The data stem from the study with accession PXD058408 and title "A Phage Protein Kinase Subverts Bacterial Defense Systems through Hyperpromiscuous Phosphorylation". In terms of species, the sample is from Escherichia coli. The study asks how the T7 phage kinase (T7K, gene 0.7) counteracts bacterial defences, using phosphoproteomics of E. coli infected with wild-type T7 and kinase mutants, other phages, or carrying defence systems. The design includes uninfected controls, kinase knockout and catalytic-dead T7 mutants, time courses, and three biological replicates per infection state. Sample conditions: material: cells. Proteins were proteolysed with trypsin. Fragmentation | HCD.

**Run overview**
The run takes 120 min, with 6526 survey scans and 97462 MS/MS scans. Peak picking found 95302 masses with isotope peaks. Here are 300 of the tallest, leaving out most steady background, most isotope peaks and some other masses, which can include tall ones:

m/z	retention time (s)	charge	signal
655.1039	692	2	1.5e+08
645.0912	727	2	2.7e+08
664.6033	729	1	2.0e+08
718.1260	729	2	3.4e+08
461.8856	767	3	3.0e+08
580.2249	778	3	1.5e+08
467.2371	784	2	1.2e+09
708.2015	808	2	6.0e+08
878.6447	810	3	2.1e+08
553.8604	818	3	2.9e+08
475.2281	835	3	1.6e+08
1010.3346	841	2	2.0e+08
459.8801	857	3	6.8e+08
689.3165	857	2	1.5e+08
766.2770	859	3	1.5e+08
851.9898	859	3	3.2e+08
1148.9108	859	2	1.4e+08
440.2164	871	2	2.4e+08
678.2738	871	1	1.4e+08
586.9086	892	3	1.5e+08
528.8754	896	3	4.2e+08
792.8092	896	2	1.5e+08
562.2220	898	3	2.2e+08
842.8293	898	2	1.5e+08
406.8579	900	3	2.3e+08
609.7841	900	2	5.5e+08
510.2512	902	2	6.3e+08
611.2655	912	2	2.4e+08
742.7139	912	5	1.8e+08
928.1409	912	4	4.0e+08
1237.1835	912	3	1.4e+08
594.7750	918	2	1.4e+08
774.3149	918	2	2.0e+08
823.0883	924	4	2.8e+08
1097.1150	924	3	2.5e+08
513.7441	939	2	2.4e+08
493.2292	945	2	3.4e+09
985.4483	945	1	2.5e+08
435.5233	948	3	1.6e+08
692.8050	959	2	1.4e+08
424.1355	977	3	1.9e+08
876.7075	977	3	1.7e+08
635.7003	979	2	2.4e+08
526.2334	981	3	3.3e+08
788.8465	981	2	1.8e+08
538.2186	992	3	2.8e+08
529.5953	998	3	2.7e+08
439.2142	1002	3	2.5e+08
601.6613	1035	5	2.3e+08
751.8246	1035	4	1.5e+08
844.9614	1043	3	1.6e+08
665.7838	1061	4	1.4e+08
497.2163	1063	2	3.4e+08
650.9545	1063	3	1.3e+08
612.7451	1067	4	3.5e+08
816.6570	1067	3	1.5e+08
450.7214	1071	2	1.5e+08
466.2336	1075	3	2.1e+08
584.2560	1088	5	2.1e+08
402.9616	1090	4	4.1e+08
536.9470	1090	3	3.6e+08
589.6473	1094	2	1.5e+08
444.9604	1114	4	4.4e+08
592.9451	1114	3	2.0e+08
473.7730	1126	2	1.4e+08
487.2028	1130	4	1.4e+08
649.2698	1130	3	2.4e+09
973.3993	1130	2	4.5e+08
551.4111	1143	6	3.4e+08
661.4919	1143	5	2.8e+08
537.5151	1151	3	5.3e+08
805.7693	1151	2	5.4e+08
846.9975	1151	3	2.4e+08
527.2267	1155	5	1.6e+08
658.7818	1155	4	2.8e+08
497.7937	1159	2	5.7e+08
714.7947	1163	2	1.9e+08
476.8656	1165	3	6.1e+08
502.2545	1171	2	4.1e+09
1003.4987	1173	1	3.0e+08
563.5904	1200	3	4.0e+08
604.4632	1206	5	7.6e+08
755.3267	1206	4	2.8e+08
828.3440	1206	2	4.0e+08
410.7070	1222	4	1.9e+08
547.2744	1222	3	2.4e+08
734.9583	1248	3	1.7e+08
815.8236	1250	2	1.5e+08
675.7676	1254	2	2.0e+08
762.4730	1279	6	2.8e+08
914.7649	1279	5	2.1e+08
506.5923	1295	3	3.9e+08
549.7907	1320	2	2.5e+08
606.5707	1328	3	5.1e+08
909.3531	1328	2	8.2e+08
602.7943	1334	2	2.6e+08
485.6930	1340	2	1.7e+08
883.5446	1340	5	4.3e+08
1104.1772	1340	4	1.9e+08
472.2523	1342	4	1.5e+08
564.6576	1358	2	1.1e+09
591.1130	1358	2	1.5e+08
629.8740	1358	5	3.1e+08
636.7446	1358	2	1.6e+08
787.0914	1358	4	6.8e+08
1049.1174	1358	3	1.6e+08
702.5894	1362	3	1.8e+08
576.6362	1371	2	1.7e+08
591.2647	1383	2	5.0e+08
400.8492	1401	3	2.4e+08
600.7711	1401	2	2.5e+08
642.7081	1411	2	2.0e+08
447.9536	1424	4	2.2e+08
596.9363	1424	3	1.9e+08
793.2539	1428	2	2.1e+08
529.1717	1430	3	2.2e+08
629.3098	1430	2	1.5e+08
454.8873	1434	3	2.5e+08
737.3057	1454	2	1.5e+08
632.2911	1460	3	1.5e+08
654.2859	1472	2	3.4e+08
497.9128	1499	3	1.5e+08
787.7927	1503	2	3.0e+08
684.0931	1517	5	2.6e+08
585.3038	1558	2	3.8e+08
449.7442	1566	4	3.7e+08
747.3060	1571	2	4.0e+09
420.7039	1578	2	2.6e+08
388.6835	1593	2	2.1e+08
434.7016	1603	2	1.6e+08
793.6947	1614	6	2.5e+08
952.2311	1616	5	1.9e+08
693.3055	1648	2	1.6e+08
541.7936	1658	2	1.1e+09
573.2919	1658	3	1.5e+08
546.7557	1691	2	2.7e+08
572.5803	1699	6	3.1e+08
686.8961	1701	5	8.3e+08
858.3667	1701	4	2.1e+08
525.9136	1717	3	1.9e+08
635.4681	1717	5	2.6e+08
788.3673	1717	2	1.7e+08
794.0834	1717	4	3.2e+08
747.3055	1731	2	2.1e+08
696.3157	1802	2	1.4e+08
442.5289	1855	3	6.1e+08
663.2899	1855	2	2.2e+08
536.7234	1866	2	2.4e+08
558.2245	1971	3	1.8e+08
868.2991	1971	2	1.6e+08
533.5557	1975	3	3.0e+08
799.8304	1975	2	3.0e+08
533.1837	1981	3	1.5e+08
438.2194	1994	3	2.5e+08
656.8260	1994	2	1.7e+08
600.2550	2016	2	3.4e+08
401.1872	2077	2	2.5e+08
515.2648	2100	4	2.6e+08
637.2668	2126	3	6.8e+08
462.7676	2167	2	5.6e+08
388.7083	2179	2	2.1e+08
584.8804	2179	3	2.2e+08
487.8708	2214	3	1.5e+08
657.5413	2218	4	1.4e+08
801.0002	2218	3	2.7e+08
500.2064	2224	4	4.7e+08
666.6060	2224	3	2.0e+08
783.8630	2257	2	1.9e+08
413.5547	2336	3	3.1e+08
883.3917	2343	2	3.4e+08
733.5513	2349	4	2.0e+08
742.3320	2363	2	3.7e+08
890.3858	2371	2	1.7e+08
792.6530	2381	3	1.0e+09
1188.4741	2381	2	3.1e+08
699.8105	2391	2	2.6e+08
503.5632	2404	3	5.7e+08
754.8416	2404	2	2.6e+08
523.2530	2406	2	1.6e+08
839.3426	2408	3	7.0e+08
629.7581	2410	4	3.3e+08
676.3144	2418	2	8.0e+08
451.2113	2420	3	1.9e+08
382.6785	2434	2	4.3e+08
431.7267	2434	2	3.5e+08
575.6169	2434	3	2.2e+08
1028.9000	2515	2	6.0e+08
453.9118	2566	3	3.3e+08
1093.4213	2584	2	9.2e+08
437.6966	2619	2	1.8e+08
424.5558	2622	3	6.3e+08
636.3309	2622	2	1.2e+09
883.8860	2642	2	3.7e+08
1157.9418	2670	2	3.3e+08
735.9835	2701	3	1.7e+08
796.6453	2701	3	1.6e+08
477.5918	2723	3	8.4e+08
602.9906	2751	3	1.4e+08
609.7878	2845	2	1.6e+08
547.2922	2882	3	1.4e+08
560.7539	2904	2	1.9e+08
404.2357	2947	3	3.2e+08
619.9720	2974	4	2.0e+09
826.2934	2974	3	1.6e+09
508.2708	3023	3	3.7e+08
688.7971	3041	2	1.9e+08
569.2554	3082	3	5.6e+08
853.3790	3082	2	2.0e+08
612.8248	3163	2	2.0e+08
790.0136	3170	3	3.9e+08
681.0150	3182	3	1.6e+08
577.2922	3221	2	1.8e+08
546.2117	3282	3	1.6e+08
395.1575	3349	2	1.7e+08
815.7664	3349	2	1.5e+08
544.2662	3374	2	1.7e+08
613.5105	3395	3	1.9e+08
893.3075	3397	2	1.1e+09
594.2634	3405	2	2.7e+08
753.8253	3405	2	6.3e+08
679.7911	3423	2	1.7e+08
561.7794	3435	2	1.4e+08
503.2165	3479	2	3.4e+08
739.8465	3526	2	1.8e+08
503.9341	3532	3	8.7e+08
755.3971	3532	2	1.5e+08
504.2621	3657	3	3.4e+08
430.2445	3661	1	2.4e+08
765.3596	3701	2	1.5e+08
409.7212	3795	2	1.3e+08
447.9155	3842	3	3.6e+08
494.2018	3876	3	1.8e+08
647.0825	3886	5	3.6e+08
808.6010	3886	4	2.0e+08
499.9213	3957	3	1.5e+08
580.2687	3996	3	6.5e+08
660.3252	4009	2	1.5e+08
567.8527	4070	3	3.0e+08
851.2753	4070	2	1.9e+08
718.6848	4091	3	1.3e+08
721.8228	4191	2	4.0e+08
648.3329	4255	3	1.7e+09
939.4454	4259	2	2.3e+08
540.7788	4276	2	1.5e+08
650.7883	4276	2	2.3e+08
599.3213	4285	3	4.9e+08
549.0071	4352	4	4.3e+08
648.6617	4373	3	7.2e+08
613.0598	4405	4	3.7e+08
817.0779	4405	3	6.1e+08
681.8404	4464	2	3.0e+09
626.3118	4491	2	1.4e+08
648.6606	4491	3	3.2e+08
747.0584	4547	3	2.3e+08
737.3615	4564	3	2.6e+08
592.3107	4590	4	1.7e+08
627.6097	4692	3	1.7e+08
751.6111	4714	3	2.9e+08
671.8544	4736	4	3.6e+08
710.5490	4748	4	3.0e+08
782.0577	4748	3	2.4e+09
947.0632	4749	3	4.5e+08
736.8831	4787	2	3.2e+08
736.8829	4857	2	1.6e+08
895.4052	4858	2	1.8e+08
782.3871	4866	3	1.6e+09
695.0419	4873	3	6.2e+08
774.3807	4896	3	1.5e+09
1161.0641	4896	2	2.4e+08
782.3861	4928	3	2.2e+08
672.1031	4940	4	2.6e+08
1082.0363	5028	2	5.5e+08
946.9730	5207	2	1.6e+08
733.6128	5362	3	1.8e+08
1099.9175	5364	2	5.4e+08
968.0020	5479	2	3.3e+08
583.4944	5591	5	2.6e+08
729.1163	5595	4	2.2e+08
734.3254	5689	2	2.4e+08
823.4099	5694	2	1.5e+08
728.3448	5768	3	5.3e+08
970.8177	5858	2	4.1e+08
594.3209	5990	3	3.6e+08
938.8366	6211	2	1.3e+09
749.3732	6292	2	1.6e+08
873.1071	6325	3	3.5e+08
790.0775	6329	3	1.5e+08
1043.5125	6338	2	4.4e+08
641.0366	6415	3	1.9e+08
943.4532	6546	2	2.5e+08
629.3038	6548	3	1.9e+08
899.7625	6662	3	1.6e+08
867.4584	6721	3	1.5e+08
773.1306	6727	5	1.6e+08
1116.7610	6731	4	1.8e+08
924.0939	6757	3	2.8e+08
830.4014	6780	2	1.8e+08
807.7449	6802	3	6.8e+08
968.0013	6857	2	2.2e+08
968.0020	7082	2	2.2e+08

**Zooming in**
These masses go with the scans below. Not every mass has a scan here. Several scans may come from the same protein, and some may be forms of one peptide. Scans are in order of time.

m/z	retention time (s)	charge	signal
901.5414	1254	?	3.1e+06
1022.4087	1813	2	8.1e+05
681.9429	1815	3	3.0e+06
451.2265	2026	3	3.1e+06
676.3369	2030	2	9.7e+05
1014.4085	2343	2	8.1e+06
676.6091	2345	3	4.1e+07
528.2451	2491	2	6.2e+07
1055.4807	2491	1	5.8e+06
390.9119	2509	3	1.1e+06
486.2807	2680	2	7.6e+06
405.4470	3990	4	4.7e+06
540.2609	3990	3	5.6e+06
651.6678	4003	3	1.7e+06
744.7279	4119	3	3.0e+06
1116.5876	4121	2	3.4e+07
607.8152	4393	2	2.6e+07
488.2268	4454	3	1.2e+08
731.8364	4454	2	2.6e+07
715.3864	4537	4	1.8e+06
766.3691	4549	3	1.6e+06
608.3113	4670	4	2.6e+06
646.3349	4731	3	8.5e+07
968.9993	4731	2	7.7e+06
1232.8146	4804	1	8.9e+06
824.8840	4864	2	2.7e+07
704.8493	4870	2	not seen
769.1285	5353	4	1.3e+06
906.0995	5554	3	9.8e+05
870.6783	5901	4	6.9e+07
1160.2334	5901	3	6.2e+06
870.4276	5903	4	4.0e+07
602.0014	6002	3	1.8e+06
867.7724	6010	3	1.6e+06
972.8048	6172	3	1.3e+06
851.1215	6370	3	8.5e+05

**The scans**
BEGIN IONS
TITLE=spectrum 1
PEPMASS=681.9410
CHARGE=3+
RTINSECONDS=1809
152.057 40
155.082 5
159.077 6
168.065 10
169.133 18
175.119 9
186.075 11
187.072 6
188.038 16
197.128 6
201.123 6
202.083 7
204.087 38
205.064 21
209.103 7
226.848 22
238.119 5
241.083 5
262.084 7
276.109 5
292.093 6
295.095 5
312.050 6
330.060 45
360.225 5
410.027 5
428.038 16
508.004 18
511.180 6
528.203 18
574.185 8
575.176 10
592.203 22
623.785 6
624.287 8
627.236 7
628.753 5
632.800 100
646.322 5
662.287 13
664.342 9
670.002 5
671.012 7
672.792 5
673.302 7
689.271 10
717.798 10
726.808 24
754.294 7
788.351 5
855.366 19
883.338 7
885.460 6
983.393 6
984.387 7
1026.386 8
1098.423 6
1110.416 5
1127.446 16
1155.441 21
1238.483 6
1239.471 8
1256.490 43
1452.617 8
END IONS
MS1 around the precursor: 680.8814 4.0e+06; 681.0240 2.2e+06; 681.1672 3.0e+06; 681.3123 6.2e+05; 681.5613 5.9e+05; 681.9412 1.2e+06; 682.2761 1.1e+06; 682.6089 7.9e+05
Assigned peaks: 360.225 [y3], 883.338 [y5], 984.387 [y6], 1098.423 [y7], 1155.441 [y8], 1256.490 [y9], 628.753 [y9^2], 1452.617 [y11], 726.808 [y11^2], 205.064 [b2], 262.084 [b3], 592.203 [b6], 1238.483 [y9-H2O], 1239.471 [y9-NH3], 717.798 [y11-H2O^2], 528.203 [b6-CH4SO], 574.185 [b6-H2O], 575.176 [b6-NH3]
Top hit: GM[Oxidation]GESNPVTGNTC[Glutathione]DNVK (confidence 0.85)

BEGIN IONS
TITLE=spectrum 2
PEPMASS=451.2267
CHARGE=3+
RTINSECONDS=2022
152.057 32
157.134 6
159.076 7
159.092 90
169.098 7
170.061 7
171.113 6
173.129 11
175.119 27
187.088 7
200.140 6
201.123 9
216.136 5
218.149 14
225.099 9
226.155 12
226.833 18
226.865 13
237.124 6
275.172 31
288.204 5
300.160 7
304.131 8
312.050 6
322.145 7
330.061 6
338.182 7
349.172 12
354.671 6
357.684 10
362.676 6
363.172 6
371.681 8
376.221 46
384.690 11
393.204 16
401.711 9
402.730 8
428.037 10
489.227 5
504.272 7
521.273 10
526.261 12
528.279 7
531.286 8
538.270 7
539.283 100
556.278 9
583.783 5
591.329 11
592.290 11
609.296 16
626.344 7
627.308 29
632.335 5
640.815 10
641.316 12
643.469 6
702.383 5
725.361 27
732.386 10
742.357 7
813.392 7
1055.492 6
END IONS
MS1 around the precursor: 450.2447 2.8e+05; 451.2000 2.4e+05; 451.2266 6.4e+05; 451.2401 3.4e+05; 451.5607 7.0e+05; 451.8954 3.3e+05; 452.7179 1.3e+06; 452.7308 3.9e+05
Assigned peaks: 218.149 [y2], 275.172 [y3], 376.221 [y4], 539.283 [y5], 725.361 [y6], 1055.492 [y9], 592.290 [y10^2], 640.815 [y11^2], 169.098 [b2], 526.261 [b5], 627.308 [b6], 813.392 [b7], 200.140 [y2-H2O], 201.123 [y2-NH3], 521.273 [y5-H2O], 354.671 [y6-NH3^2], 583.783 [y10-NH3^2], 609.296 [b6-H2O], 159.076 [internal-TG], 226.155 [internal-PK], 742.357 [internal-PKDNTW], 159.092 [immonium W], 641.316 [y11^2 isotope]
Top hit: APKDNTWYTGAK (confidence 0.99)

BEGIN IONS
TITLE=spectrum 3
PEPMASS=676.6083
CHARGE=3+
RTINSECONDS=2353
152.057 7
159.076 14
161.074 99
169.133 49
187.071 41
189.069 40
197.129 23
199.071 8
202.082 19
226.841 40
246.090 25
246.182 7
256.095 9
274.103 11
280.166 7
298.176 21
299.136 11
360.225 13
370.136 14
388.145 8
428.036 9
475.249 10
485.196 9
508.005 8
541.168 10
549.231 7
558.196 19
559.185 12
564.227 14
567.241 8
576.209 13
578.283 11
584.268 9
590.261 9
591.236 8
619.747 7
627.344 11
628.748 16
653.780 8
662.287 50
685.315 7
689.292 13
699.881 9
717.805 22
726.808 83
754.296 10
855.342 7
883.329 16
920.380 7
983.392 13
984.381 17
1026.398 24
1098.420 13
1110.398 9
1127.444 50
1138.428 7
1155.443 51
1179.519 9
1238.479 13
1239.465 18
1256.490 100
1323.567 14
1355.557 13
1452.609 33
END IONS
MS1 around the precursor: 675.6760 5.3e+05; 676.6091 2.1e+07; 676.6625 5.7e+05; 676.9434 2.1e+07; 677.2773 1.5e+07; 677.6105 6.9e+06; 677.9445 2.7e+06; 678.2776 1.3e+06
Relative to scan 1, this peptide measures about 16.00 Da lighter. Recurring here: that scan's y5, y6, y7, y8, y9, y9^2, y11 and y11^2. Shifted by that mass: scan 1's b2 to 189.069, b3 to 246.090, b6 to 576.209.
Assigned peaks: 246.182 [y2], 360.225 [y3], 475.249 [y4], 883.329 [y5], 984.381 [y6], 1098.420 [y7], 1155.443 [y8], 1256.490 [y9], 628.748 [y9^2], 1355.557 [y10], 1452.609 [y11], 726.808 [y11^2], 920.380 [y15^2], 189.069 [b2], 246.090 [b3], 576.209 [b6], 1238.479 [y9-H2O], 1239.465 [y9-NH3], 619.747 [y9-H2O^2], 717.805 [y11-H2O^2], 558.196 [b6-H2O], 559.185 [b6-NH3], 161.074 [a2], 159.076 [internal-TG], 169.133 [internal-PV-CO], 187.071 [internal-GE], 197.129 [internal-PV], 202.082 [internal-SN], 256.095 [internal-GES-H2O], 274.103 [internal-GES], 280.166 [internal-PVT-H2O], 298.176 [internal-PVT], 299.136 [internal-SNP], 388.145 [internal-GESN]
Top hit: GMGESNPVTGNTC[Glutathione]DNVK (confidence 0.90)

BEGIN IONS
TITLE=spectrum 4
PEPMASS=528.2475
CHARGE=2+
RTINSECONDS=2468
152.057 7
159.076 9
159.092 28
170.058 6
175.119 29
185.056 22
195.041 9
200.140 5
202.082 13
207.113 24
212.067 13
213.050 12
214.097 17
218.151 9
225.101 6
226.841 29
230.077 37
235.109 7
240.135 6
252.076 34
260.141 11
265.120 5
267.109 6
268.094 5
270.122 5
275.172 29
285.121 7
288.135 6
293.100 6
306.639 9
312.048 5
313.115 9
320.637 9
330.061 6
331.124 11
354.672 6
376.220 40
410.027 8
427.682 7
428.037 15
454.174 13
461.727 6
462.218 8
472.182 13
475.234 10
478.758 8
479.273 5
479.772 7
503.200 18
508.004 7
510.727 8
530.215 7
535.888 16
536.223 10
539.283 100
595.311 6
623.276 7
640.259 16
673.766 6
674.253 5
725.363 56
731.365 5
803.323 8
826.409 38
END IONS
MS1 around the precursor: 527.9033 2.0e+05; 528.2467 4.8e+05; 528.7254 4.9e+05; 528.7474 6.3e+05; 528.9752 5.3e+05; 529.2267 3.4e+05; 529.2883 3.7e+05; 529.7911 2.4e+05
Against scan 2, the neutral mass is about 296.18 Da lighter. Shared peaks include that scan's y2, y3, y4, y5 and y6. Shifted by that mass: that scan's b5 to 230.077 (b2 here), b6 to 331.124 (b3 here).
Assigned peaks: 218.151 [y2], 275.172 [y3], 376.220 [y4], 539.283 [y5], 725.363 [y6], 826.409 [y7], 230.077 [b2], 331.124 [b3], 200.140 [y2-H2O], 354.672 [y6-NH3^2], 461.727 [y8-H2O^2], 462.218 [y8-NH3^2], 212.067 [b2-H2O], 213.050 [b2-NH3], 313.115 [b3-H2O], 202.082 [a2], 159.076 [internal-TG], 260.141 [internal-TW-CO], 265.120 [internal-YT], 270.122 [internal-TW-H2O], 288.135 [internal-TW], 159.092 [immonium W]
Top hit: DNTWYTGAK (confidence 0.90)

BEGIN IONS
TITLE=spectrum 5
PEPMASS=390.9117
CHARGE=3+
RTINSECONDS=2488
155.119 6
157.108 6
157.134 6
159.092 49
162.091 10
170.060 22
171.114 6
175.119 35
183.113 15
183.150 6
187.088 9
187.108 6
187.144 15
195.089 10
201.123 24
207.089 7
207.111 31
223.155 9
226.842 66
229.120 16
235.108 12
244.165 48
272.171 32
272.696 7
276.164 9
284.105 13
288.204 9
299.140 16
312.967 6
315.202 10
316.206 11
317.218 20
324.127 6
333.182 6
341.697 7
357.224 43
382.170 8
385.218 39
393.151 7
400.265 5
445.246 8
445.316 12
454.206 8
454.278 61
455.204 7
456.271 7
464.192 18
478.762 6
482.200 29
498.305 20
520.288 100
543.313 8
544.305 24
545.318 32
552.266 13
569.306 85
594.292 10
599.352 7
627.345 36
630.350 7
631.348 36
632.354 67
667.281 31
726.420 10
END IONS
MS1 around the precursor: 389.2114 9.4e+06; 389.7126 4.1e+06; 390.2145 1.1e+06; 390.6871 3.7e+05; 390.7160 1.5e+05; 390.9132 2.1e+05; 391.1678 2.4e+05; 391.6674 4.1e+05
Assigned peaks: 317.218 [y3], 445.316 [y4], 272.696 [y5^2], 385.218 [b3], 498.305 [b4], 627.345 [b5], 726.420 [b6], 456.271 [b8^2], 357.224 [a3], 599.352 [a5]
Top hit: RVEIEVKGIK (confidence 0.90)

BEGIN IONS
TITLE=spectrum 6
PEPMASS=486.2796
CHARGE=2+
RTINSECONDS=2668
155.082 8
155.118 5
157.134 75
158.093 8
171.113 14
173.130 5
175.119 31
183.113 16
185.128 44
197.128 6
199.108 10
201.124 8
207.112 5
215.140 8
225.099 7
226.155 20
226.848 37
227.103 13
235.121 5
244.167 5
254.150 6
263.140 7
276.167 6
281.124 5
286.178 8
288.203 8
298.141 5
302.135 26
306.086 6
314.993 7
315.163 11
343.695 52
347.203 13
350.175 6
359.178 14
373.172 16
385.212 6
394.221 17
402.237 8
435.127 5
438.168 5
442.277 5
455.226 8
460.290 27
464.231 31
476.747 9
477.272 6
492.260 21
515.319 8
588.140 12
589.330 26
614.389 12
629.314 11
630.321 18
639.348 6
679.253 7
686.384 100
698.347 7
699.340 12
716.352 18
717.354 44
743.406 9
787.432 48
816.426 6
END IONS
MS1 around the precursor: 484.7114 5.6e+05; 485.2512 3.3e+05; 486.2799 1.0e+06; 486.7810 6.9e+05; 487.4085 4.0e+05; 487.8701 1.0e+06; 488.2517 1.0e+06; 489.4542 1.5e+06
Assigned peaks: 175.119 [y1], 276.167 [y2], 347.203 [y3], 460.290 [y4], 589.330 [y5], 686.384 [y6], 343.695 [y6^2], 787.432 [y7], 394.221 [y7^2], 185.128 [b2], 286.178 [b3], 158.093 [y1-NH3], 442.277 [y4-H2O], 385.212 [y7-H2O^2], 157.134 [a2], 477.272 [prec-H2O^2], 171.113 [internal-TP-CO], 197.128 [internal-IT-H2O], 199.108 [internal-TP], 215.140 [internal-IT], 227.103 [internal-PE]
Top hit: AITPEIATR (confidence 0.99)

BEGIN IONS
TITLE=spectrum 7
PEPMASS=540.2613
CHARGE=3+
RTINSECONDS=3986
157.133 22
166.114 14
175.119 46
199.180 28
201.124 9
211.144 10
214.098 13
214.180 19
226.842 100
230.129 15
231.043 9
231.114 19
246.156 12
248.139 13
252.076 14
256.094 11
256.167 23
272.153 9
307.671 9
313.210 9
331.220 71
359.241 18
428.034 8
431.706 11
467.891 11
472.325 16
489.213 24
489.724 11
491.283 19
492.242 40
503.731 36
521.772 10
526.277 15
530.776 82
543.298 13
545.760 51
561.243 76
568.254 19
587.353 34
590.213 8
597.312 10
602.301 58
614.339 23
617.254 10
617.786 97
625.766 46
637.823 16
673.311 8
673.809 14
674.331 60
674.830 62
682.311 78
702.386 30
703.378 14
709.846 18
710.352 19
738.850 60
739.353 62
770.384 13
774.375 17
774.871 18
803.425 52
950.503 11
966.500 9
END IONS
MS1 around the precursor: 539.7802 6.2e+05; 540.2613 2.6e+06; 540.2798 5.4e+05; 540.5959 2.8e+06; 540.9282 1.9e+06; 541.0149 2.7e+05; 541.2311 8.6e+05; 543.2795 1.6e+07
Assigned peaks: 175.119 [y1], 331.220 [y2], 166.114 [y2^2], 543.298 [y4], 272.153 [y4^2], 614.339 [y5], 307.671 [y5^2], 568.254 [y7^2], 625.766 [y8^2], 682.311 [y9^2], 738.850 [y10^2], 774.375 [y11^2], 256.167 [b3], 313.210 [y2-H2O], 526.277 [y4-NH3], 597.312 [y5-NH3], 617.254 [y8-NH3^2], 673.311 [y9-H2O^2], 739.353 [y10^2 isotope], 774.871 [y11^2 isotope]
Top hit: AALIDC[Glutathione]LAPDRR (confidence 0.90)

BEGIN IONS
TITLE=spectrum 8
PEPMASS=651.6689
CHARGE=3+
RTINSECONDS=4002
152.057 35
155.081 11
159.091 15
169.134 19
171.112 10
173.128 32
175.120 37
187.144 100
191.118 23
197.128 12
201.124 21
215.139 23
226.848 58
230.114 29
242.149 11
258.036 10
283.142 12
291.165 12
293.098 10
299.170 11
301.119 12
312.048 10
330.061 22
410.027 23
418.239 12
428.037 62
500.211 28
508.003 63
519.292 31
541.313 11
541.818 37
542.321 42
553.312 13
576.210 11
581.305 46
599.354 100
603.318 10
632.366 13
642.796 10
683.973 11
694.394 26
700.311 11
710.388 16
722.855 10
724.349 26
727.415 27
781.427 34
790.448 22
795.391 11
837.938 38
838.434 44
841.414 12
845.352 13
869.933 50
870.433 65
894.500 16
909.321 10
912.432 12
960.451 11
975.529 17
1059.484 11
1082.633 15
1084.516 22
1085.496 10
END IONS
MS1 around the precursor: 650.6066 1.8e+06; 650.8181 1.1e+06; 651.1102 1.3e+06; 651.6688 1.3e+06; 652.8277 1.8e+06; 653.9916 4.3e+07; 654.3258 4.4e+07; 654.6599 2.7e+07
Assigned peaks: 175.120 [y1], 581.305 [y5], 694.394 [y6], 781.427 [y7], 894.500 [y8], 841.414 [y15^2], 869.933 [y16^2], 215.139 [b2], 1059.484 [b10], 837.938 [y16-CH4SO^2], 197.128 [b2-H2O], 724.349 [b7-NH3], 187.144 [a2], 838.434 [y16-CH4SO^2 isotope], 870.433 [y16^2 isotope]
Top hit: TIGTRPDNGM[Oxidation]LSLGVSYR (confidence 0.90)

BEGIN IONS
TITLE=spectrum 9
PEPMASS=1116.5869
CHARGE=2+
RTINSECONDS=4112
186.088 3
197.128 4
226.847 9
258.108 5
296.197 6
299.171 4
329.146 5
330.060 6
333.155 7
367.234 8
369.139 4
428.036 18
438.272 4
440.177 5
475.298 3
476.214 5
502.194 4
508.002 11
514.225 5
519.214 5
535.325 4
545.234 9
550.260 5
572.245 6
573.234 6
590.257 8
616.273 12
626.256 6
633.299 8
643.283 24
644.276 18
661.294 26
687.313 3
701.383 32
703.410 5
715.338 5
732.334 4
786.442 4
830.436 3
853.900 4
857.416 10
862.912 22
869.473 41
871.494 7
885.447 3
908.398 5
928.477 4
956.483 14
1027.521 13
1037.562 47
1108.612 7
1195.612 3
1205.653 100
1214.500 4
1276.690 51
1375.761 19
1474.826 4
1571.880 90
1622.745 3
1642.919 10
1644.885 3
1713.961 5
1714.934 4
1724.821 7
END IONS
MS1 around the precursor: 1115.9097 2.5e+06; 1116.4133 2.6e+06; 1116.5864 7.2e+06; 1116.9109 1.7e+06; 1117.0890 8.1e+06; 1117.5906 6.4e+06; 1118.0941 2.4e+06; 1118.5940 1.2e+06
Assigned peaks: 701.383 [y6], 869.473 [y8], 1037.562 [y10], 1205.653 [y12], 1276.690 [y13], 1375.761 [y14], 1474.826 [y15], 1571.880 [y16], 786.442 [y16^2], 1642.919 [y17], 1713.961 [y18], 333.155 [b3], 590.257 [b6], 661.294 [b7], 857.416 [b9], 956.483 [b10], 1027.521 [b11], 1195.612 [b13], 502.194 [b5-NH3], 572.245 [b6-H2O], 573.234 [b6-NH3], 643.283 [b7-H2O], 633.299 [a7], 186.088 [internal-GQ], 197.128 [internal-PV], 258.108 [internal-GEA], 296.197 [internal-PVV], 329.146 [internal-GEAA], 367.234 [internal-APVV], 535.325 [internal-PVVAPA]
Top hit: FGQGEAAPVVAPAPAPAPEVQTK (confidence 0.99)

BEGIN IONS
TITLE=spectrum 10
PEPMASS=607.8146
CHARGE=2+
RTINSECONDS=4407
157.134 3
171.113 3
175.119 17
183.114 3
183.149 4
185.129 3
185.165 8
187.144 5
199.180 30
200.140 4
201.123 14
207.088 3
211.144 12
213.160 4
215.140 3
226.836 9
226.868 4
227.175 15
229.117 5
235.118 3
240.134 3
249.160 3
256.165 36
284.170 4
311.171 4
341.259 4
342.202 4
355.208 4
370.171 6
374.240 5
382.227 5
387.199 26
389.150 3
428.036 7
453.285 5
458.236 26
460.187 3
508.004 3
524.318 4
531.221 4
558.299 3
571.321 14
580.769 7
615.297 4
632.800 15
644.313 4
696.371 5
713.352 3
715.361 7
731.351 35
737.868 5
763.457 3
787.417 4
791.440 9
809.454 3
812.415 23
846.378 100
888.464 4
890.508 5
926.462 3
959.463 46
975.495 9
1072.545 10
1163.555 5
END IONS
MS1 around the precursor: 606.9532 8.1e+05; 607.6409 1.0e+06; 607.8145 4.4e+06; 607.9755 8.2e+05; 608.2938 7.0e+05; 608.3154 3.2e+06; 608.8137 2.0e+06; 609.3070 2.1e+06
Assigned peaks: 175.119 [y1], 387.199 [y3], 458.236 [y4], 571.321 [y5], 731.351 [y6], 846.378 [y7], 959.463 [y8], 1072.545 [y9], 256.165 [b3], 644.313 [b6], 370.171 [y3-NH3], 157.134 [internal-AL-CO], 185.129 [internal-AL], 199.180 [internal-LI-CO], 201.123 [internal-ID-CO], 227.175 [internal-LI], 229.117 [internal-ID], 342.202 [internal-LID], 389.150 [internal-IDC[Carbamidomethyl]], 460.187 [internal-DC[Carbamidomethyl]LA]
Top hit: AALIDC[Carbamidomethyl]LAPDR (confidence 0.99)

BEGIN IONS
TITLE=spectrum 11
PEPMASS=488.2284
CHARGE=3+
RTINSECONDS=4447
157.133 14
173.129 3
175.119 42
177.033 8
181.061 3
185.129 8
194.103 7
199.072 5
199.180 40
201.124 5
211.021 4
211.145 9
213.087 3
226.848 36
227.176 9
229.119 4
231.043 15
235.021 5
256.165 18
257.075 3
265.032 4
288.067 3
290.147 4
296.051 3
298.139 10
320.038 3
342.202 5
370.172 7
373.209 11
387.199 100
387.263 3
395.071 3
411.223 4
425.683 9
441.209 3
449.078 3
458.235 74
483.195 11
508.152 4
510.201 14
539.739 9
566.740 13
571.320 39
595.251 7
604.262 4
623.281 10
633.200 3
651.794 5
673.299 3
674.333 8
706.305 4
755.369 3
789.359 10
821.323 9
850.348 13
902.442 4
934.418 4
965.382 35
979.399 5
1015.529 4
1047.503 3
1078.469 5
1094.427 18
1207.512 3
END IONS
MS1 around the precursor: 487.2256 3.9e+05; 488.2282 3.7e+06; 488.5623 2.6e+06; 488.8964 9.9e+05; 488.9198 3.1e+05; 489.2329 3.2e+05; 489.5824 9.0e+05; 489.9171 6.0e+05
Against scan 7, this peptide measures about 156.10 Da lighter. The peaks in common include scan 7's b3 and y1. Moved by the same mass, divided by the ion's charge: that scan's y4 to 387.199 (y3 here), y4^2 to 194.103 (y3^2 here), y5 to 458.235 (y4 here), y9^2 to 604.262 (y8^2 here).
Assigned peaks: 175.119 [y1], 290.147 [y2], 387.199 [y3], 194.103 [y3^2], 458.235 [y4], 571.320 [y5], 979.399 [y6], 1094.427 [y7], 1207.512 [y8], 604.262 [y8^2], 256.165 [b3], 370.172 [y3-NH3], 441.209 [y4-NH3], 595.251 [y8-H2O^2], 651.794 [y9-H2O^2], 157.133 [internal-AL-CO], 185.129 [internal-AL], 199.180 [internal-LI-CO], 201.124 [internal-ID-CO], 213.087 [internal-PD], 227.176 [internal-LI], 229.119 [internal-ID], 342.202 [internal-LID]
Top hit: AALIDC[Glutathione]LAPDR (confidence 0.85)

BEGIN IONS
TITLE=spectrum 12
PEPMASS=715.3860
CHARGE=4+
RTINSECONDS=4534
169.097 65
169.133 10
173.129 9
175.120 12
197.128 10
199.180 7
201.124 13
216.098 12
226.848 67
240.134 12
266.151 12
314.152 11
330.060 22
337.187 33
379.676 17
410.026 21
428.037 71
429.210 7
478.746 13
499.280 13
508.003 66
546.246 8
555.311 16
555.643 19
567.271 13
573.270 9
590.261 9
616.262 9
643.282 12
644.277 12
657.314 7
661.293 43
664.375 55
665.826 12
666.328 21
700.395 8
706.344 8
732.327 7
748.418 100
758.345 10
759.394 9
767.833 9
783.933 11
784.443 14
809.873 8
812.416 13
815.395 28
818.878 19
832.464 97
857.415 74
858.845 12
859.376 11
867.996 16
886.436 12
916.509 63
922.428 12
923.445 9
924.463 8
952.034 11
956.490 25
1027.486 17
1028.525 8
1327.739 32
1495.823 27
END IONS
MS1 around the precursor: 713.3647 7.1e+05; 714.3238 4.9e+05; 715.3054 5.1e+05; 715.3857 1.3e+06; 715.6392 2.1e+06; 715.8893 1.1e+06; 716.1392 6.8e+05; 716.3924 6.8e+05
Compared with scan 9, this peptide measures about 626.36 Da heavier. Shared peaks include scan 9's b6, b7, b9 and b10. Moved by the same mass: that scan's y6 to 1327.739 (y11 here), y8 to 1495.823 (y13 here).
Assigned peaks: 1327.739 [y11], 664.375 [y11^2], 1495.823 [y13], 748.418 [y13^2], 499.280 [y13^3], 783.933 [y14^2], 832.464 [y15^2], 555.311 [y15^3], 867.996 [y16^2], 916.509 [y17^2], 952.034 [y18^2], 590.261 [b6], 661.293 [b7], 758.345 [b8], 857.415 [b9], 956.490 [b10], 643.282 [b7-H2O], 644.277 [b7-NH3], 169.097 [internal-AP], 169.133 [internal-PV-CO], 197.128 [internal-PV], 240.134 [internal-AAP], 266.151 [internal-PAP], 337.187 [internal-APAP], 555.643 [y15^3 isotope]
Top hit: FGQGEAAPVVAPAPAPAPEVQTKHFTLK (confidence 0.90)

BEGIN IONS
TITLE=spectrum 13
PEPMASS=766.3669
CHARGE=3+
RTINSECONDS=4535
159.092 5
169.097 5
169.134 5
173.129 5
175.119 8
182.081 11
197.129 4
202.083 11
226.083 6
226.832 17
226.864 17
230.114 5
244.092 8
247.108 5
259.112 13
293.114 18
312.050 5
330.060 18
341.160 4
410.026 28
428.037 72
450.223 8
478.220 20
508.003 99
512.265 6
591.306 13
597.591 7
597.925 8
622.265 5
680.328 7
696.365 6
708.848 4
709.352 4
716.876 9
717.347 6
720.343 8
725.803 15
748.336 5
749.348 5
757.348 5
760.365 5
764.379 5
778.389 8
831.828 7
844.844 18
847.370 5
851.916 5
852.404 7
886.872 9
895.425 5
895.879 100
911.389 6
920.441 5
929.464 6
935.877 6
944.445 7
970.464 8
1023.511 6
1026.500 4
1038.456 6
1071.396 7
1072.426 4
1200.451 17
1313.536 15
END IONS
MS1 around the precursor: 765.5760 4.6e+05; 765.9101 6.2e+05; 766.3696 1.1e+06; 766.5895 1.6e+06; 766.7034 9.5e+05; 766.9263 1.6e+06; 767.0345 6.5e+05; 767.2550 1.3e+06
Assigned peaks: 182.081 [y1], 202.083 [b2], 680.328 [b13^2], 778.389 [b15^2], 851.916 [b16^2], 944.445 [b19^2], 293.114 [y2-H2O], 920.441 [y9-H2O], 720.343 [b14-NH3^2], 760.365 [prec-H2O^3]
Top hit: SNVYGKNHDTGVSPVFAGGVEY (confidence 0.75)

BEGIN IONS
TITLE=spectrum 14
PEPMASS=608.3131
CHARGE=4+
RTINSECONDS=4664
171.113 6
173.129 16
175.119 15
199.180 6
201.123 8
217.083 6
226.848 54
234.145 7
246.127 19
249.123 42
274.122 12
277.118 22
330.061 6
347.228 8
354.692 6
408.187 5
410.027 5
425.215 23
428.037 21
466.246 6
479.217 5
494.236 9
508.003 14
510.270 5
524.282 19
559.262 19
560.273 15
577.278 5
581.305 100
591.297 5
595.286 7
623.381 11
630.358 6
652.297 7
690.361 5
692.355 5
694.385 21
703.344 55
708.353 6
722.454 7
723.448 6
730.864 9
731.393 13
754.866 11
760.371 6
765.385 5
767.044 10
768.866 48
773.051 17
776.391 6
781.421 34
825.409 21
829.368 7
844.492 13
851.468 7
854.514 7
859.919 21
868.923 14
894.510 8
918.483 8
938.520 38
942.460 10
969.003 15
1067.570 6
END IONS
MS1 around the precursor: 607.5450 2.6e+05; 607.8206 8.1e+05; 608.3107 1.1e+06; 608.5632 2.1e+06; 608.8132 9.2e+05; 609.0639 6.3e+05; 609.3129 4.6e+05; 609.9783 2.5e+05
Relative to scan 8, the neutral mass is about 477.24 Da heavier. Recurring here: scan 8's y1, y5, y6, y7 and y8.
Assigned peaks: 175.119 [y1], 425.215 [y3], 524.282 [y4], 581.305 [y5], 694.385 [y6], 781.421 [y7], 894.510 [y8], 918.483 [y17^2], 969.003 [y18^2], 773.051 [y22^3], 171.113 [b2], 494.236 [b5], 595.286 [b6], 354.692 [b7^2], 765.385 [b8], 703.344 [b14^2], 768.866 [b15^2], 825.409 [b16^2], 868.923 [b17^2], 408.187 [y3-NH3], 577.278 [b6-H2O], 690.361 [b7-H2O], 859.919 [b17-H2O^2], 173.129 [internal-LS-CO], 201.123 [internal-LS]
Top hit: IGDAHTIGTRPDNGMLSLGVSYR (confidence 0.99)

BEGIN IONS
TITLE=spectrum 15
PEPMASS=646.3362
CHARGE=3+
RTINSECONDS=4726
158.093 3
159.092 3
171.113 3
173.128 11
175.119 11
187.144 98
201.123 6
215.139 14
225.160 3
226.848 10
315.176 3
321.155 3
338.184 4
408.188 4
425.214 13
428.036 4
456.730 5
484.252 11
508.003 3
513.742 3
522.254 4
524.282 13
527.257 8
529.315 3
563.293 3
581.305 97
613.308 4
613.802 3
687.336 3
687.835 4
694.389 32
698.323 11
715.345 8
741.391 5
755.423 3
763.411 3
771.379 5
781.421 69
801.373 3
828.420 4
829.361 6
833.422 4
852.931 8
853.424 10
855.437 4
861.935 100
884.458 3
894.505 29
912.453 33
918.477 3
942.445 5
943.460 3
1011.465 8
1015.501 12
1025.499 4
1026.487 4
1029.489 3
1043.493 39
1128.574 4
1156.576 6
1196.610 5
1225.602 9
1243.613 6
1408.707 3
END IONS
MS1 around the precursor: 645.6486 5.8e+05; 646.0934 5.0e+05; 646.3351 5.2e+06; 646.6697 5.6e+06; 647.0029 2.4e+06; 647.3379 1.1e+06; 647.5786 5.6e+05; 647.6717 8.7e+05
Relative to scan 8, this peptide measures about 16.00 Da lighter. Shared peaks include that scan's b2, y1, y5, y6, y7 and y8. Moved by the same mass, divided by the ion's charge: that scan's b10 to 1043.493, y15^2 to 833.422, y16^2 to 861.935.
Assigned peaks: 175.119 [y1], 338.184 [y2], 425.214 [y3], 524.282 [y4], 581.305 [y5], 694.389 [y6], 781.421 [y7], 894.505 [y8], 1196.610 [y11], 833.422 [y15^2], 861.935 [y16^2], 918.477 [y17^2], 215.139 [b2], 529.315 [b5], 741.391 [b7], 855.437 [b8], 912.453 [b9], 456.730 [b9^2], 1043.493 [b10], 522.254 [b10^2], 1156.576 [b11], 1243.613 [b12], 158.093 [y1-NH3], 321.155 [y2-NH3], 408.188 [y3-NH3], 563.293 [y5-H2O], 763.411 [y7-H2O], 852.931 [y16-H2O^2], 853.424 [y16-NH3^2], 513.742 [b10-NH3^2], 1225.602 [b12-H2O], 613.308 [b12-H2O^2], 613.802 [b12-NH3^2], 187.144 [a2], 884.458 [a9], 1015.501 [a10], 171.113 [internal-IG], 173.128 [internal-LS-CO], 201.123 [internal-LS], 315.176 [internal-GTR]
Top hit: TIGTRPDNGMLSLGVSYR (confidence 0.99)

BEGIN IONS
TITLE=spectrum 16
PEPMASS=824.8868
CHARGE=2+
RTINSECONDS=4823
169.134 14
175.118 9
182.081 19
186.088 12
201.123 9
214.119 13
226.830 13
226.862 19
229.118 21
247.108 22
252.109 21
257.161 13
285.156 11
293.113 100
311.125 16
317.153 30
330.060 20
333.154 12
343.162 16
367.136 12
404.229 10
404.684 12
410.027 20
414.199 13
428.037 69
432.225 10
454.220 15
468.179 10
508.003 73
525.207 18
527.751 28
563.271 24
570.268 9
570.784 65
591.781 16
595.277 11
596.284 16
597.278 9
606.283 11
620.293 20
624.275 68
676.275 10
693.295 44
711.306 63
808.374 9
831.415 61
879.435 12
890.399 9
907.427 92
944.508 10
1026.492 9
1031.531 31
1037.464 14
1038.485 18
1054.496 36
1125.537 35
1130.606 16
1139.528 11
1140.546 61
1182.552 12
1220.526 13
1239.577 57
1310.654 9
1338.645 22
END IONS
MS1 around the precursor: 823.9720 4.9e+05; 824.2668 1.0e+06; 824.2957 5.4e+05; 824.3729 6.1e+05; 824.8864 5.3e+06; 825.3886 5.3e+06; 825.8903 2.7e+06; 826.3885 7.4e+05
Assigned peaks: 182.081 [y1], 311.125 [y2], 595.277 [y6], 252.109 [b2], 367.136 [b3], 468.179 [b4], 525.207 [b5], 624.275 [b6], 711.306 [b7], 404.684 [b8^2], 907.427 [b9], 454.220 [b9^2], 1054.496 [b10], 527.751 [b10^2], 1125.537 [b11], 563.271 [b11^2], 1182.552 [b12], 591.781 [b12^2], 1239.577 [b13], 620.293 [b13^2], 1338.645 [b14], 293.113 [y2-H2O], 693.295 [b7-H2O], 890.399 [b9-NH3], 1037.464 [b10-NH3], 879.435 [a9], 1310.654 [a14], 186.088 [internal-AGG], 201.123 [internal-VE-CO], 214.119 [internal-GGV], 229.118 [internal-VE], 285.156 [internal-AGGV], 333.154 [internal-FAGG], 343.162 [internal-GGVE]
Top hit: NHDTGVSPVFAGGVEY (confidence 0.99)

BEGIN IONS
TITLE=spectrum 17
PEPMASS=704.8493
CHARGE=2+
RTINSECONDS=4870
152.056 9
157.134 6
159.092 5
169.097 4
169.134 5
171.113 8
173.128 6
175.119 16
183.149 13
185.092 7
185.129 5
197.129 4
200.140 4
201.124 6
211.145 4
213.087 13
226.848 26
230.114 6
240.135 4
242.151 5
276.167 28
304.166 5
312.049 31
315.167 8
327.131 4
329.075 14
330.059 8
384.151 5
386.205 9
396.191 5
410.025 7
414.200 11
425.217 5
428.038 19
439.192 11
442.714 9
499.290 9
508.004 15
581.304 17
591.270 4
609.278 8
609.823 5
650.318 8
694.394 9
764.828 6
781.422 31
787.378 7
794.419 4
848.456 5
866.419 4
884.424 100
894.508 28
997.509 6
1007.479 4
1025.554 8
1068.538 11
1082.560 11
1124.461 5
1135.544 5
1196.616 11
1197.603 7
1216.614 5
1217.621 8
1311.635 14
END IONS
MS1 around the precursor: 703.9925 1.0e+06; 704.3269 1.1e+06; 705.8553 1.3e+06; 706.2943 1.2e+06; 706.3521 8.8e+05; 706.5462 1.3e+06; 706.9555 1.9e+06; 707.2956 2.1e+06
Compared with scan 15, the neutral mass is about 528.30 Da lighter. Recurring here: that scan's y1, y3, y5, y6, y7, y8 and y11. Shifted by that mass: that scan's b7 to 213.087 (b2 here), b8 to 327.131 (b3 here), b9 to 384.151 (b4 here).
Assigned peaks: 175.119 [y1], 425.217 [y3], 581.304 [y5], 694.394 [y6], 781.422 [y7], 894.508 [y8], 1025.554 [y9], 1082.560 [y10], 1196.616 [y11], 1311.635 [y12], 213.087 [b2], 327.131 [b3], 384.151 [b4], 185.092 [a2]
Top hit: PDNGMLSLGVSYR (confidence 0.99)

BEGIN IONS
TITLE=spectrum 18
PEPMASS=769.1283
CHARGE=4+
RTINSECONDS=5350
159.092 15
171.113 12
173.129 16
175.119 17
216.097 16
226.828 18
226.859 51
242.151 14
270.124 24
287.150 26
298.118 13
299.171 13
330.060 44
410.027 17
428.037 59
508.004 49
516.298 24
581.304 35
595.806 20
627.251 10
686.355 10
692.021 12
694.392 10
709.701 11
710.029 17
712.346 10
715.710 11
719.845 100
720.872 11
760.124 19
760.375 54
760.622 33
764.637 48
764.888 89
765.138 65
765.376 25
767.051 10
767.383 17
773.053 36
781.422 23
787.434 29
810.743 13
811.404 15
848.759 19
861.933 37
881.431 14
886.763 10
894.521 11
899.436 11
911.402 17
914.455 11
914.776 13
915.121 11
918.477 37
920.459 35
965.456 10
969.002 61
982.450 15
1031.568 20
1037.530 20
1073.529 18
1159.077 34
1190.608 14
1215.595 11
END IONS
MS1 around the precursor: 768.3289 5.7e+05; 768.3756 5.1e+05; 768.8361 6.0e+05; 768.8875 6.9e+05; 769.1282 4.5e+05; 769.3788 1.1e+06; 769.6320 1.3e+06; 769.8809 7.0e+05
Against scan 14, this peptide measures about 643.26 Da heavier. The peaks in common include that scan's y1, y5, y6, y7, y17^2, y18^2 and y22^3.
Assigned peaks: 175.119 [y1], 581.304 [y5], 694.392 [y6], 781.422 [y7], 861.933 [y16^2], 918.477 [y17^2], 969.002 [y18^2], 1037.530 [y19^2], 692.021 [y19^3], 715.710 [y20^3], 1159.077 [y22^2], 773.053 [y22^3], 810.743 [y23^3], 848.759 [y24^3], 886.763 [y25^3], 920.459 [y26^3], 298.118 [b2-NH3], 627.251 [b5-NH3], 911.402 [b8-H2O], 982.450 [b9-H2O], 287.150 [a2], 764.637 [prec-H2O^4], 159.092 [immonium W], 764.888 [prec-H2O^4 isotope], 765.138 [prec-H2O^4 2nd isotope]
Top hit: QWTNNIGDAHTIGTRPDNGMLSLGVSYR (confidence 0.99)

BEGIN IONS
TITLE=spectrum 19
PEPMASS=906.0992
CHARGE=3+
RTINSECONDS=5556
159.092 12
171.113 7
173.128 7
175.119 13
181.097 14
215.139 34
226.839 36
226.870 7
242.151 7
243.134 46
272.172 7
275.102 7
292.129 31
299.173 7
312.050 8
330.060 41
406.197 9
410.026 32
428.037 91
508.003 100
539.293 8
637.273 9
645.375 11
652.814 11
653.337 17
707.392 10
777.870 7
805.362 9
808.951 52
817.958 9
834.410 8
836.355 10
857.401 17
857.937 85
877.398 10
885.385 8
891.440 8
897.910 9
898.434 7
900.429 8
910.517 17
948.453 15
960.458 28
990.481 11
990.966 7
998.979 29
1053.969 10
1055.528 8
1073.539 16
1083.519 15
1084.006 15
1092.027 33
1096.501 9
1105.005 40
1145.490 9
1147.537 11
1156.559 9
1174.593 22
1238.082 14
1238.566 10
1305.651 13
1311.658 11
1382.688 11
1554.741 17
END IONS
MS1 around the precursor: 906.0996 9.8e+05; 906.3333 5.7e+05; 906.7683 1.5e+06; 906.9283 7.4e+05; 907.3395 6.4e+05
Assigned peaks: 960.458 [y9], 1073.539 [y10], 1174.593 [y11], 1311.658 [y12], 1382.688 [y13], 1554.741 [y15], 777.870 [y15^2], 834.410 [y16^2], 891.440 [y17^2], 948.453 [y18^2], 998.979 [y19^2], 1092.027 [y20^2], 243.134 [b2], 406.197 [b3], 1055.528 [y10-H2O], 990.481 [y19-NH3^2], 1083.519 [y20-NH3^2], 1147.537 [y21-NH3^2], 898.434 [b16-H2O^2], 215.139 [a2], 900.429 [prec-NH3^3], 159.092 [immonium W]
Top hit: LEYQWTNNIGDAHTIGTRPDNGML (confidence 0.99)

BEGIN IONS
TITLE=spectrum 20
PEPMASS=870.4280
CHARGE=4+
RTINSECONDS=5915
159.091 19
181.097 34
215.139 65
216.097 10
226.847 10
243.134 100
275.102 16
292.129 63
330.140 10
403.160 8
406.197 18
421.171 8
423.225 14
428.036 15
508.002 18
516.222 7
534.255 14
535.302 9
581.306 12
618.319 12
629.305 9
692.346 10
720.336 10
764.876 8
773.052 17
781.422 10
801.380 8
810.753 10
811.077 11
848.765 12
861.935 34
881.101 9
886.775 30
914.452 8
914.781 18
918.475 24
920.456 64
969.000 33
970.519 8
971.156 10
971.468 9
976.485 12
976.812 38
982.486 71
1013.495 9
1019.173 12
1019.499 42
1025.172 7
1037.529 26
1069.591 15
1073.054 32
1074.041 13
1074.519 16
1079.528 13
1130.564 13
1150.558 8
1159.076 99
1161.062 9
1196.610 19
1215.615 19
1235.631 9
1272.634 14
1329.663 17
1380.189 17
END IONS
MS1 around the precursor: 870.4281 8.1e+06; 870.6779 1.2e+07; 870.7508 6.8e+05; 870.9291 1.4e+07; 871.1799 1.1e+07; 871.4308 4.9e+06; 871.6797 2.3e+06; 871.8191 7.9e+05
Relative to scan 18, the neutral mass is about 405.20 Da heavier. Recurring here: scan 18's y18^2, y19^2, y22^2, y22^3, y23^3, y24^3, y25^3 and y26^3.
Assigned peaks: 581.306 [y5], 781.422 [y7], 1196.610 [y11], 861.935 [y16^2], 918.475 [y17^2], 969.000 [y18^2], 1037.529 [y19^2], 1073.054 [y20^2], 1130.564 [y21^2], 1159.076 [y22^2], 773.052 [y22^3], 1215.615 [y23^2], 810.753 [y23^3], 1272.634 [y24^2], 848.765 [y24^3], 1329.663 [y25^2], 886.775 [y25^3], 1380.189 [y26^2], 920.456 [y26^3], 982.486 [y27^3], 1025.172 [y28^3], 1079.528 [y29^3], 243.134 [b2], 406.197 [b3], 534.255 [b4], 720.336 [b5], 1150.558 [y22-NH3^2], 215.139 [a2], 692.346 [a5], 216.097 [internal-TN], 292.129 [internal-YQ], 330.140 [internal-TNN], 403.160 [internal-EYQ-H2O], 421.171 [internal-EYQ], 516.222 [internal-WTNN], 159.091 [immonium W]
Top hit: LEYQWTNNIGDAHTIGTRPDNGMLSLGVSYR (confidence 0.99)

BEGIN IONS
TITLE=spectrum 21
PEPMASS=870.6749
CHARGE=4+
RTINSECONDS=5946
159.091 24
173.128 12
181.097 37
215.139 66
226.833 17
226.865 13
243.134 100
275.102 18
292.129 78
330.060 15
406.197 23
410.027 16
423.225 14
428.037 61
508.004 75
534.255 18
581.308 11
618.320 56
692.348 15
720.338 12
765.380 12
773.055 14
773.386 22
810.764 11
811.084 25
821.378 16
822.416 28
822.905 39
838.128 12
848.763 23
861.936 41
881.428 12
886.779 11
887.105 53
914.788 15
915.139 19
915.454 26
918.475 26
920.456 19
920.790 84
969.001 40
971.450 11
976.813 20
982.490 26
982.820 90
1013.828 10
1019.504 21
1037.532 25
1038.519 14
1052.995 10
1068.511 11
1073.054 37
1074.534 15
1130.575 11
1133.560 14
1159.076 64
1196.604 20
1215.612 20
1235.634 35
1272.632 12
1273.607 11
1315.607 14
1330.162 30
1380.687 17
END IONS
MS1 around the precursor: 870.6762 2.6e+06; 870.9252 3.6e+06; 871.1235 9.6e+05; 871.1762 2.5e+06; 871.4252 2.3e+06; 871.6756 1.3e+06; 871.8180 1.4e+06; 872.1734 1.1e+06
Relative to scan 20, the neutral mass is about 0.99 Da heavier. Recurring here: scan 20's y19^2, y20^2, y21^2, y22^2, y22^3, y23^2, y24^2 and y24^3. Moved by the same mass, divided by the ion's charge: scan 20's y25^2 to 1330.162, y25^3 to 887.105, y26^2 to 1380.687, y26^3 to 920.790, y27^3 to 982.820.
Assigned peaks: 581.308 [y5], 1196.604 [y11], 861.936 [y16^2], 918.475 [y17^2], 969.001 [y18^2], 1037.532 [y19^2], 1073.054 [y20^2], 1130.575 [y21^2], 1159.076 [y22^2], 773.055 [y22^3], 1215.612 [y23^2], 1272.632 [y24^2], 848.763 [y24^3], 1330.162 [y25^2], 887.105 [y25^3], 1380.687 [y26^2], 920.790 [y26^3], 982.820 [y27^3], 243.134 [b2], 406.197 [b3], 534.255 [b4], 720.338 [b5], 821.378 [b6], 215.139 [a2], 692.348 [a5], 292.129 [internal-YQ], 159.091 [immonium W], 773.386 [y22^3 isotope]
Top hit: LEYQWTN[Deamidated]NIGDAHTIGTRPDNGMLSLGVSYR (confidence 0.50) / LEYQWTNN[Deamidated]IGDAHTIGTRPDNGMLSLGVSYR (confidence 0.25) / LEYQWTNNIGDAHTIGTRPDNGMLSLGVSYR at M+1 (confidence 0.20)

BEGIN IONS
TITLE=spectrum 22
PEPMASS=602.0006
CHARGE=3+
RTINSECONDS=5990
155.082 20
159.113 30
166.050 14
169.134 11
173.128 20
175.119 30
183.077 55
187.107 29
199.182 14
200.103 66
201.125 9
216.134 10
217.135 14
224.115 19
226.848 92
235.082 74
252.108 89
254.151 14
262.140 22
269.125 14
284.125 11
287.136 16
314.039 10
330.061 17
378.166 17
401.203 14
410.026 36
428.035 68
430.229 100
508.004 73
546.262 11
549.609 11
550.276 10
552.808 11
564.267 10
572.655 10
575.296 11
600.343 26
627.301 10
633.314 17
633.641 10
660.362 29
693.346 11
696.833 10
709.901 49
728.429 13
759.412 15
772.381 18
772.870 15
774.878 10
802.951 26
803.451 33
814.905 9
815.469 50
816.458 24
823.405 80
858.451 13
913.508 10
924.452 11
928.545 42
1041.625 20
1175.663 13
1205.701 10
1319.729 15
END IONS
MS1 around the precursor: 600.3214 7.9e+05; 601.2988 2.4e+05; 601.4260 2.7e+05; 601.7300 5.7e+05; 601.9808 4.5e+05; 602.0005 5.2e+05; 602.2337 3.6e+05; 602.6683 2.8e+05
Assigned peaks: 262.140 [y2], 430.229 [y4], 600.343 [y6], 728.429 [y7], 815.469 [y8], 928.545 [y9], 1041.625 [y10], 1319.729 [y12], 660.362 [y12^2], 709.901 [y13^2], 802.951 [y15^2], 200.103 [b2], 287.136 [b3], 183.077 [b2-NH3], 269.125 [b3-H2O], 858.451 [b8-H2O], 284.125 [internal-PAD], 378.166 [internal-VDY], 401.203 [internal-SVVD], 803.451 [y15^2 isotope]
Top hit: AQSVVDYLISKGIPADK (confidence 0.99)

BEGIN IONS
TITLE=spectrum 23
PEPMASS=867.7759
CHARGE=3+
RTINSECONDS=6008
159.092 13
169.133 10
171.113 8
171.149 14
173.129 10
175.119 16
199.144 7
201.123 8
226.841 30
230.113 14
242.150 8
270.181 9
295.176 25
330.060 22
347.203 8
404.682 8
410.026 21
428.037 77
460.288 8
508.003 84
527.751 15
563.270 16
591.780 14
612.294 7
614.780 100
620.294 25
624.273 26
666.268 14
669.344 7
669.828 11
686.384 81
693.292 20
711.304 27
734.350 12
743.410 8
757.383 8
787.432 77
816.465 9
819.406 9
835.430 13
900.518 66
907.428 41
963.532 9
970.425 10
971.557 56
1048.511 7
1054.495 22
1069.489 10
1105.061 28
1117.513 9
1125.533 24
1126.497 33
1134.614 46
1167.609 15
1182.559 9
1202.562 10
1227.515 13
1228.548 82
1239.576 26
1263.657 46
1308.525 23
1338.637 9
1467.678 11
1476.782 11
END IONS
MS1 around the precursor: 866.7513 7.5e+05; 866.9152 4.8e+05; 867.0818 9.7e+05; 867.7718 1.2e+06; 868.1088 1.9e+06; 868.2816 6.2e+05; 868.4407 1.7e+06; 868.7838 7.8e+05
Compared with scan 16, this peptide measures about 952.55 Da heavier. Shared peaks include that scan's b10^2, b11, b11^2, b12, b12^2, b13, b13^2 and b14. Moved by the same mass: that scan's y1 to 1134.614 (y10 here), y2 to 1263.657 (y11 here).
Assigned peaks: 175.119 [y1], 347.203 [y3], 460.288 [y4], 686.384 [y6], 787.432 [y7], 900.518 [y8], 971.557 [y9], 1134.614 [y10], 1263.657 [y11], 1476.782 [y14], 624.273 [b6], 711.304 [b7], 404.682 [b8^2], 907.428 [b9], 1054.495 [b10], 527.751 [b10^2], 1125.533 [b11], 563.270 [b11^2], 1182.559 [b12], 591.780 [b12^2], 1239.576 [b13], 620.294 [b13^2], 1338.637 [b14], 669.828 [b14^2], 1467.678 [b15], 734.350 [b15^2], 693.292 [b7-H2O]
Top hit: NHDTGVSPVFAGGVEYAITPEIATR (confidence 0.99)

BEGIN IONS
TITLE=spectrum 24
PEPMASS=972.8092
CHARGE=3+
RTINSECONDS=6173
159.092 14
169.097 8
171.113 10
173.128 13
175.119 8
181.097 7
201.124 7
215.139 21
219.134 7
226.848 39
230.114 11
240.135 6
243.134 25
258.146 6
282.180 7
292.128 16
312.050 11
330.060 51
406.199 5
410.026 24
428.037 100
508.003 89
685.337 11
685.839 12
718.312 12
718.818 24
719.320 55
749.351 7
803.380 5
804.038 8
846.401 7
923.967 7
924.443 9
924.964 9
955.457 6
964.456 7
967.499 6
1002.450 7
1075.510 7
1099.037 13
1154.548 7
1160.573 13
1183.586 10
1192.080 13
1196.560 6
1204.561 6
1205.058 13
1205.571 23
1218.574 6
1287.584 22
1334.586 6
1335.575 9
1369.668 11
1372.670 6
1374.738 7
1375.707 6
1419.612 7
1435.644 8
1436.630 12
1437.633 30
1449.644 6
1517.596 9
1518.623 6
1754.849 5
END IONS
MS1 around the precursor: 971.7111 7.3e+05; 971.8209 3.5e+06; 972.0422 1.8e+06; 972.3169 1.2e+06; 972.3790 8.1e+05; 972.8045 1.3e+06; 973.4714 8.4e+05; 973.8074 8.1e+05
Compared with scan 19, the neutral mass is about 200.13 Da heavier. Recurring here: that scan's b2 and b3. Shifted by that mass, divided by the ion's charge: scan 19's y9 to 1160.573 (y11 here), y15 to 1754.849 (y17 here), y19^2 to 1099.037 (y21^2 here), y20^2 to 1192.080 (y22^2 here).
Assigned peaks: 219.134 [y2], 749.351 [y7], 846.401 [y8], 1160.573 [y11], 1754.849 [y17], 1099.037 [y21^2], 1192.080 [y22^2], 243.134 [b2], 406.199 [b3], 201.124 [y2-H2O], 803.380 [b6-H2O], 1218.574 [b22-H2O^2], 215.139 [a2], 159.092 [immonium W]
Top hit: LEYQWTNNIGDAHTIGTRPDNGMLSL (confidence 0.90)

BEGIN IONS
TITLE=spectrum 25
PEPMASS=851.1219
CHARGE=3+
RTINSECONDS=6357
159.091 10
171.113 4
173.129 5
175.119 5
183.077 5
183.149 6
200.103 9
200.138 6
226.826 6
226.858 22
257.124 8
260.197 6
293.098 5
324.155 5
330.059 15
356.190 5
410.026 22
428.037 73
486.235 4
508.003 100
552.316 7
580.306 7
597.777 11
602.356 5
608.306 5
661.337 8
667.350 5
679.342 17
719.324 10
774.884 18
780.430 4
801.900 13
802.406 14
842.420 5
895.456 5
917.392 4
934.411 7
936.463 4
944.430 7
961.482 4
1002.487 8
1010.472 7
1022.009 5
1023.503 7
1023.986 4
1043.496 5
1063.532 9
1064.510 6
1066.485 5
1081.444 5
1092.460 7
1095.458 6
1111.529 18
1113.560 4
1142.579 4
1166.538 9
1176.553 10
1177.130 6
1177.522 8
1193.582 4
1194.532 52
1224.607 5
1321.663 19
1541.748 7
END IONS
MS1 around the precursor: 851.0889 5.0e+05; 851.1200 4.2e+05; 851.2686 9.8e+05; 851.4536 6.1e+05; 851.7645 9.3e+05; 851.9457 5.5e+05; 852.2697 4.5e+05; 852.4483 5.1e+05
Assigned peaks: 175.119 [y1], 552.316 [y4], 667.350 [y5], 780.430 [y6], 895.456 [y7], 1010.472 [y8], 1111.529 [y9], 1224.607 [y10], 1321.663 [y11], 661.337 [y11^2], 1541.748 [y13], 200.103 [b2], 257.124 [b3], 356.190 [b4], 183.077 [b2-NH3], 580.306 [b6-NH3]
Top hit: AQGVQLTAKLGYPITDDLDIYTR (confidence 0.99)

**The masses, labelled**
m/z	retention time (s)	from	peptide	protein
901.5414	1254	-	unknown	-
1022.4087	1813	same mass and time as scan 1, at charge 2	GM[Oxidation]GESNPVTGNTC[Glutathione]DNVK	ompA
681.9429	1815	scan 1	GM[Oxidation]GESNPVTGNTC[Glutathione]DNVK	ompA
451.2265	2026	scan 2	APKDNTWYTGAK	ompA
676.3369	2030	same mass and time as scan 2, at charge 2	APKDNTWYTGAK	ompA
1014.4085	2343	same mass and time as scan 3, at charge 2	GMGESNPVTGNTC[Glutathione]DNVK	ompA
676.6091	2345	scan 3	GMGESNPVTGNTC[Glutathione]DNVK	ompA
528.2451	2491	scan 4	DNTWYTGAK	ompA
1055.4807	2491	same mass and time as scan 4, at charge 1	DNTWYTGAK	ompA
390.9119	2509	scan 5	RVEIEVKGIK	ompA
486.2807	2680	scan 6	AITPEIATR	ompA
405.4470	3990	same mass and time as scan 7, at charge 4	AALIDC[Glutathione]LAPDRR	ompA
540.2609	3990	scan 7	AALIDC[Glutathione]LAPDRR	ompA
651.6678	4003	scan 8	TIGTRPDNGM[Oxidation]LSLGVSYR	ompA
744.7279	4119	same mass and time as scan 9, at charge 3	FGQGEAAPVVAPAPAPAPEVQTK	ompA
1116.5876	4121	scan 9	FGQGEAAPVVAPAPAPAPEVQTK	ompA
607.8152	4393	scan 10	AALIDC[Carbamidomethyl]LAPDR	ompA
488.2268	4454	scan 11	AALIDC[Glutathione]LAPDR	ompA
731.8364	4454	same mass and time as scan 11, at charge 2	AALIDC[Glutathione]LAPDR	ompA
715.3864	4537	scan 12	FGQGEAAPVVAPAPAPAPEVQTKHFTLK	ompA
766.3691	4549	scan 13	SNVYGKNHDTGVSPVFAGGVEY (uncertain)	ompA, if the peptide is right
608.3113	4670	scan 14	IGDAHTIGTRPDNGMLSLGVSYR	ompA
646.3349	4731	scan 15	TIGTRPDNGMLSLGVSYR	ompA
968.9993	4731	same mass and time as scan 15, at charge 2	TIGTRPDNGMLSLGVSYR	ompA
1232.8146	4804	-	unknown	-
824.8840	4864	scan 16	NHDTGVSPVFAGGVEY	ompA
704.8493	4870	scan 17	PDNGMLSLGVSYR	ompA
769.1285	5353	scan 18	QWTNNIGDAHTIGTRPDNGMLSLGVSYR	ompA
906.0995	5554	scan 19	LEYQWTNNIGDAHTIGTRPDNGML	ompA
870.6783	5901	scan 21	LEYQWTN[Deamidated]NIGDAHTIGTRPDNGMLSLGVSYR (modification uncertain)	ompA
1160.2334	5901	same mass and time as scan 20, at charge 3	LEYQWTNNIGDAHTIGTRPDNGMLSLGVSYR	ompA
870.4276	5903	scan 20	LEYQWTNNIGDAHTIGTRPDNGMLSLGVSYR	ompA
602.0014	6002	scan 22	AQSVVDYLISKGIPADK	ompA
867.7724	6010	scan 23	NHDTGVSPVFAGGVEYAITPEIATR	ompA
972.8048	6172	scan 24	LEYQWTNNIGDAHTIGTRPDNGMLSL	ompA
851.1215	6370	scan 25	AQGVQLTAKLGYPITDDLDIYTR	ompA

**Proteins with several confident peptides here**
- Scans 1, 2, 3, 4, 5, 6, 7, 8, 9, 10, 11, 12, 14, 15, 16, 17, 18, 19, 20, 21, 22, 23, 24 and 25: 20 peptides of Outer membrane protein A (ompA, P0A911). These scans cover residues 22-33, 95-117, 135-218, 278-294, 299-315 and 318-338 of its 346 residues. Scan 13 may belong here too.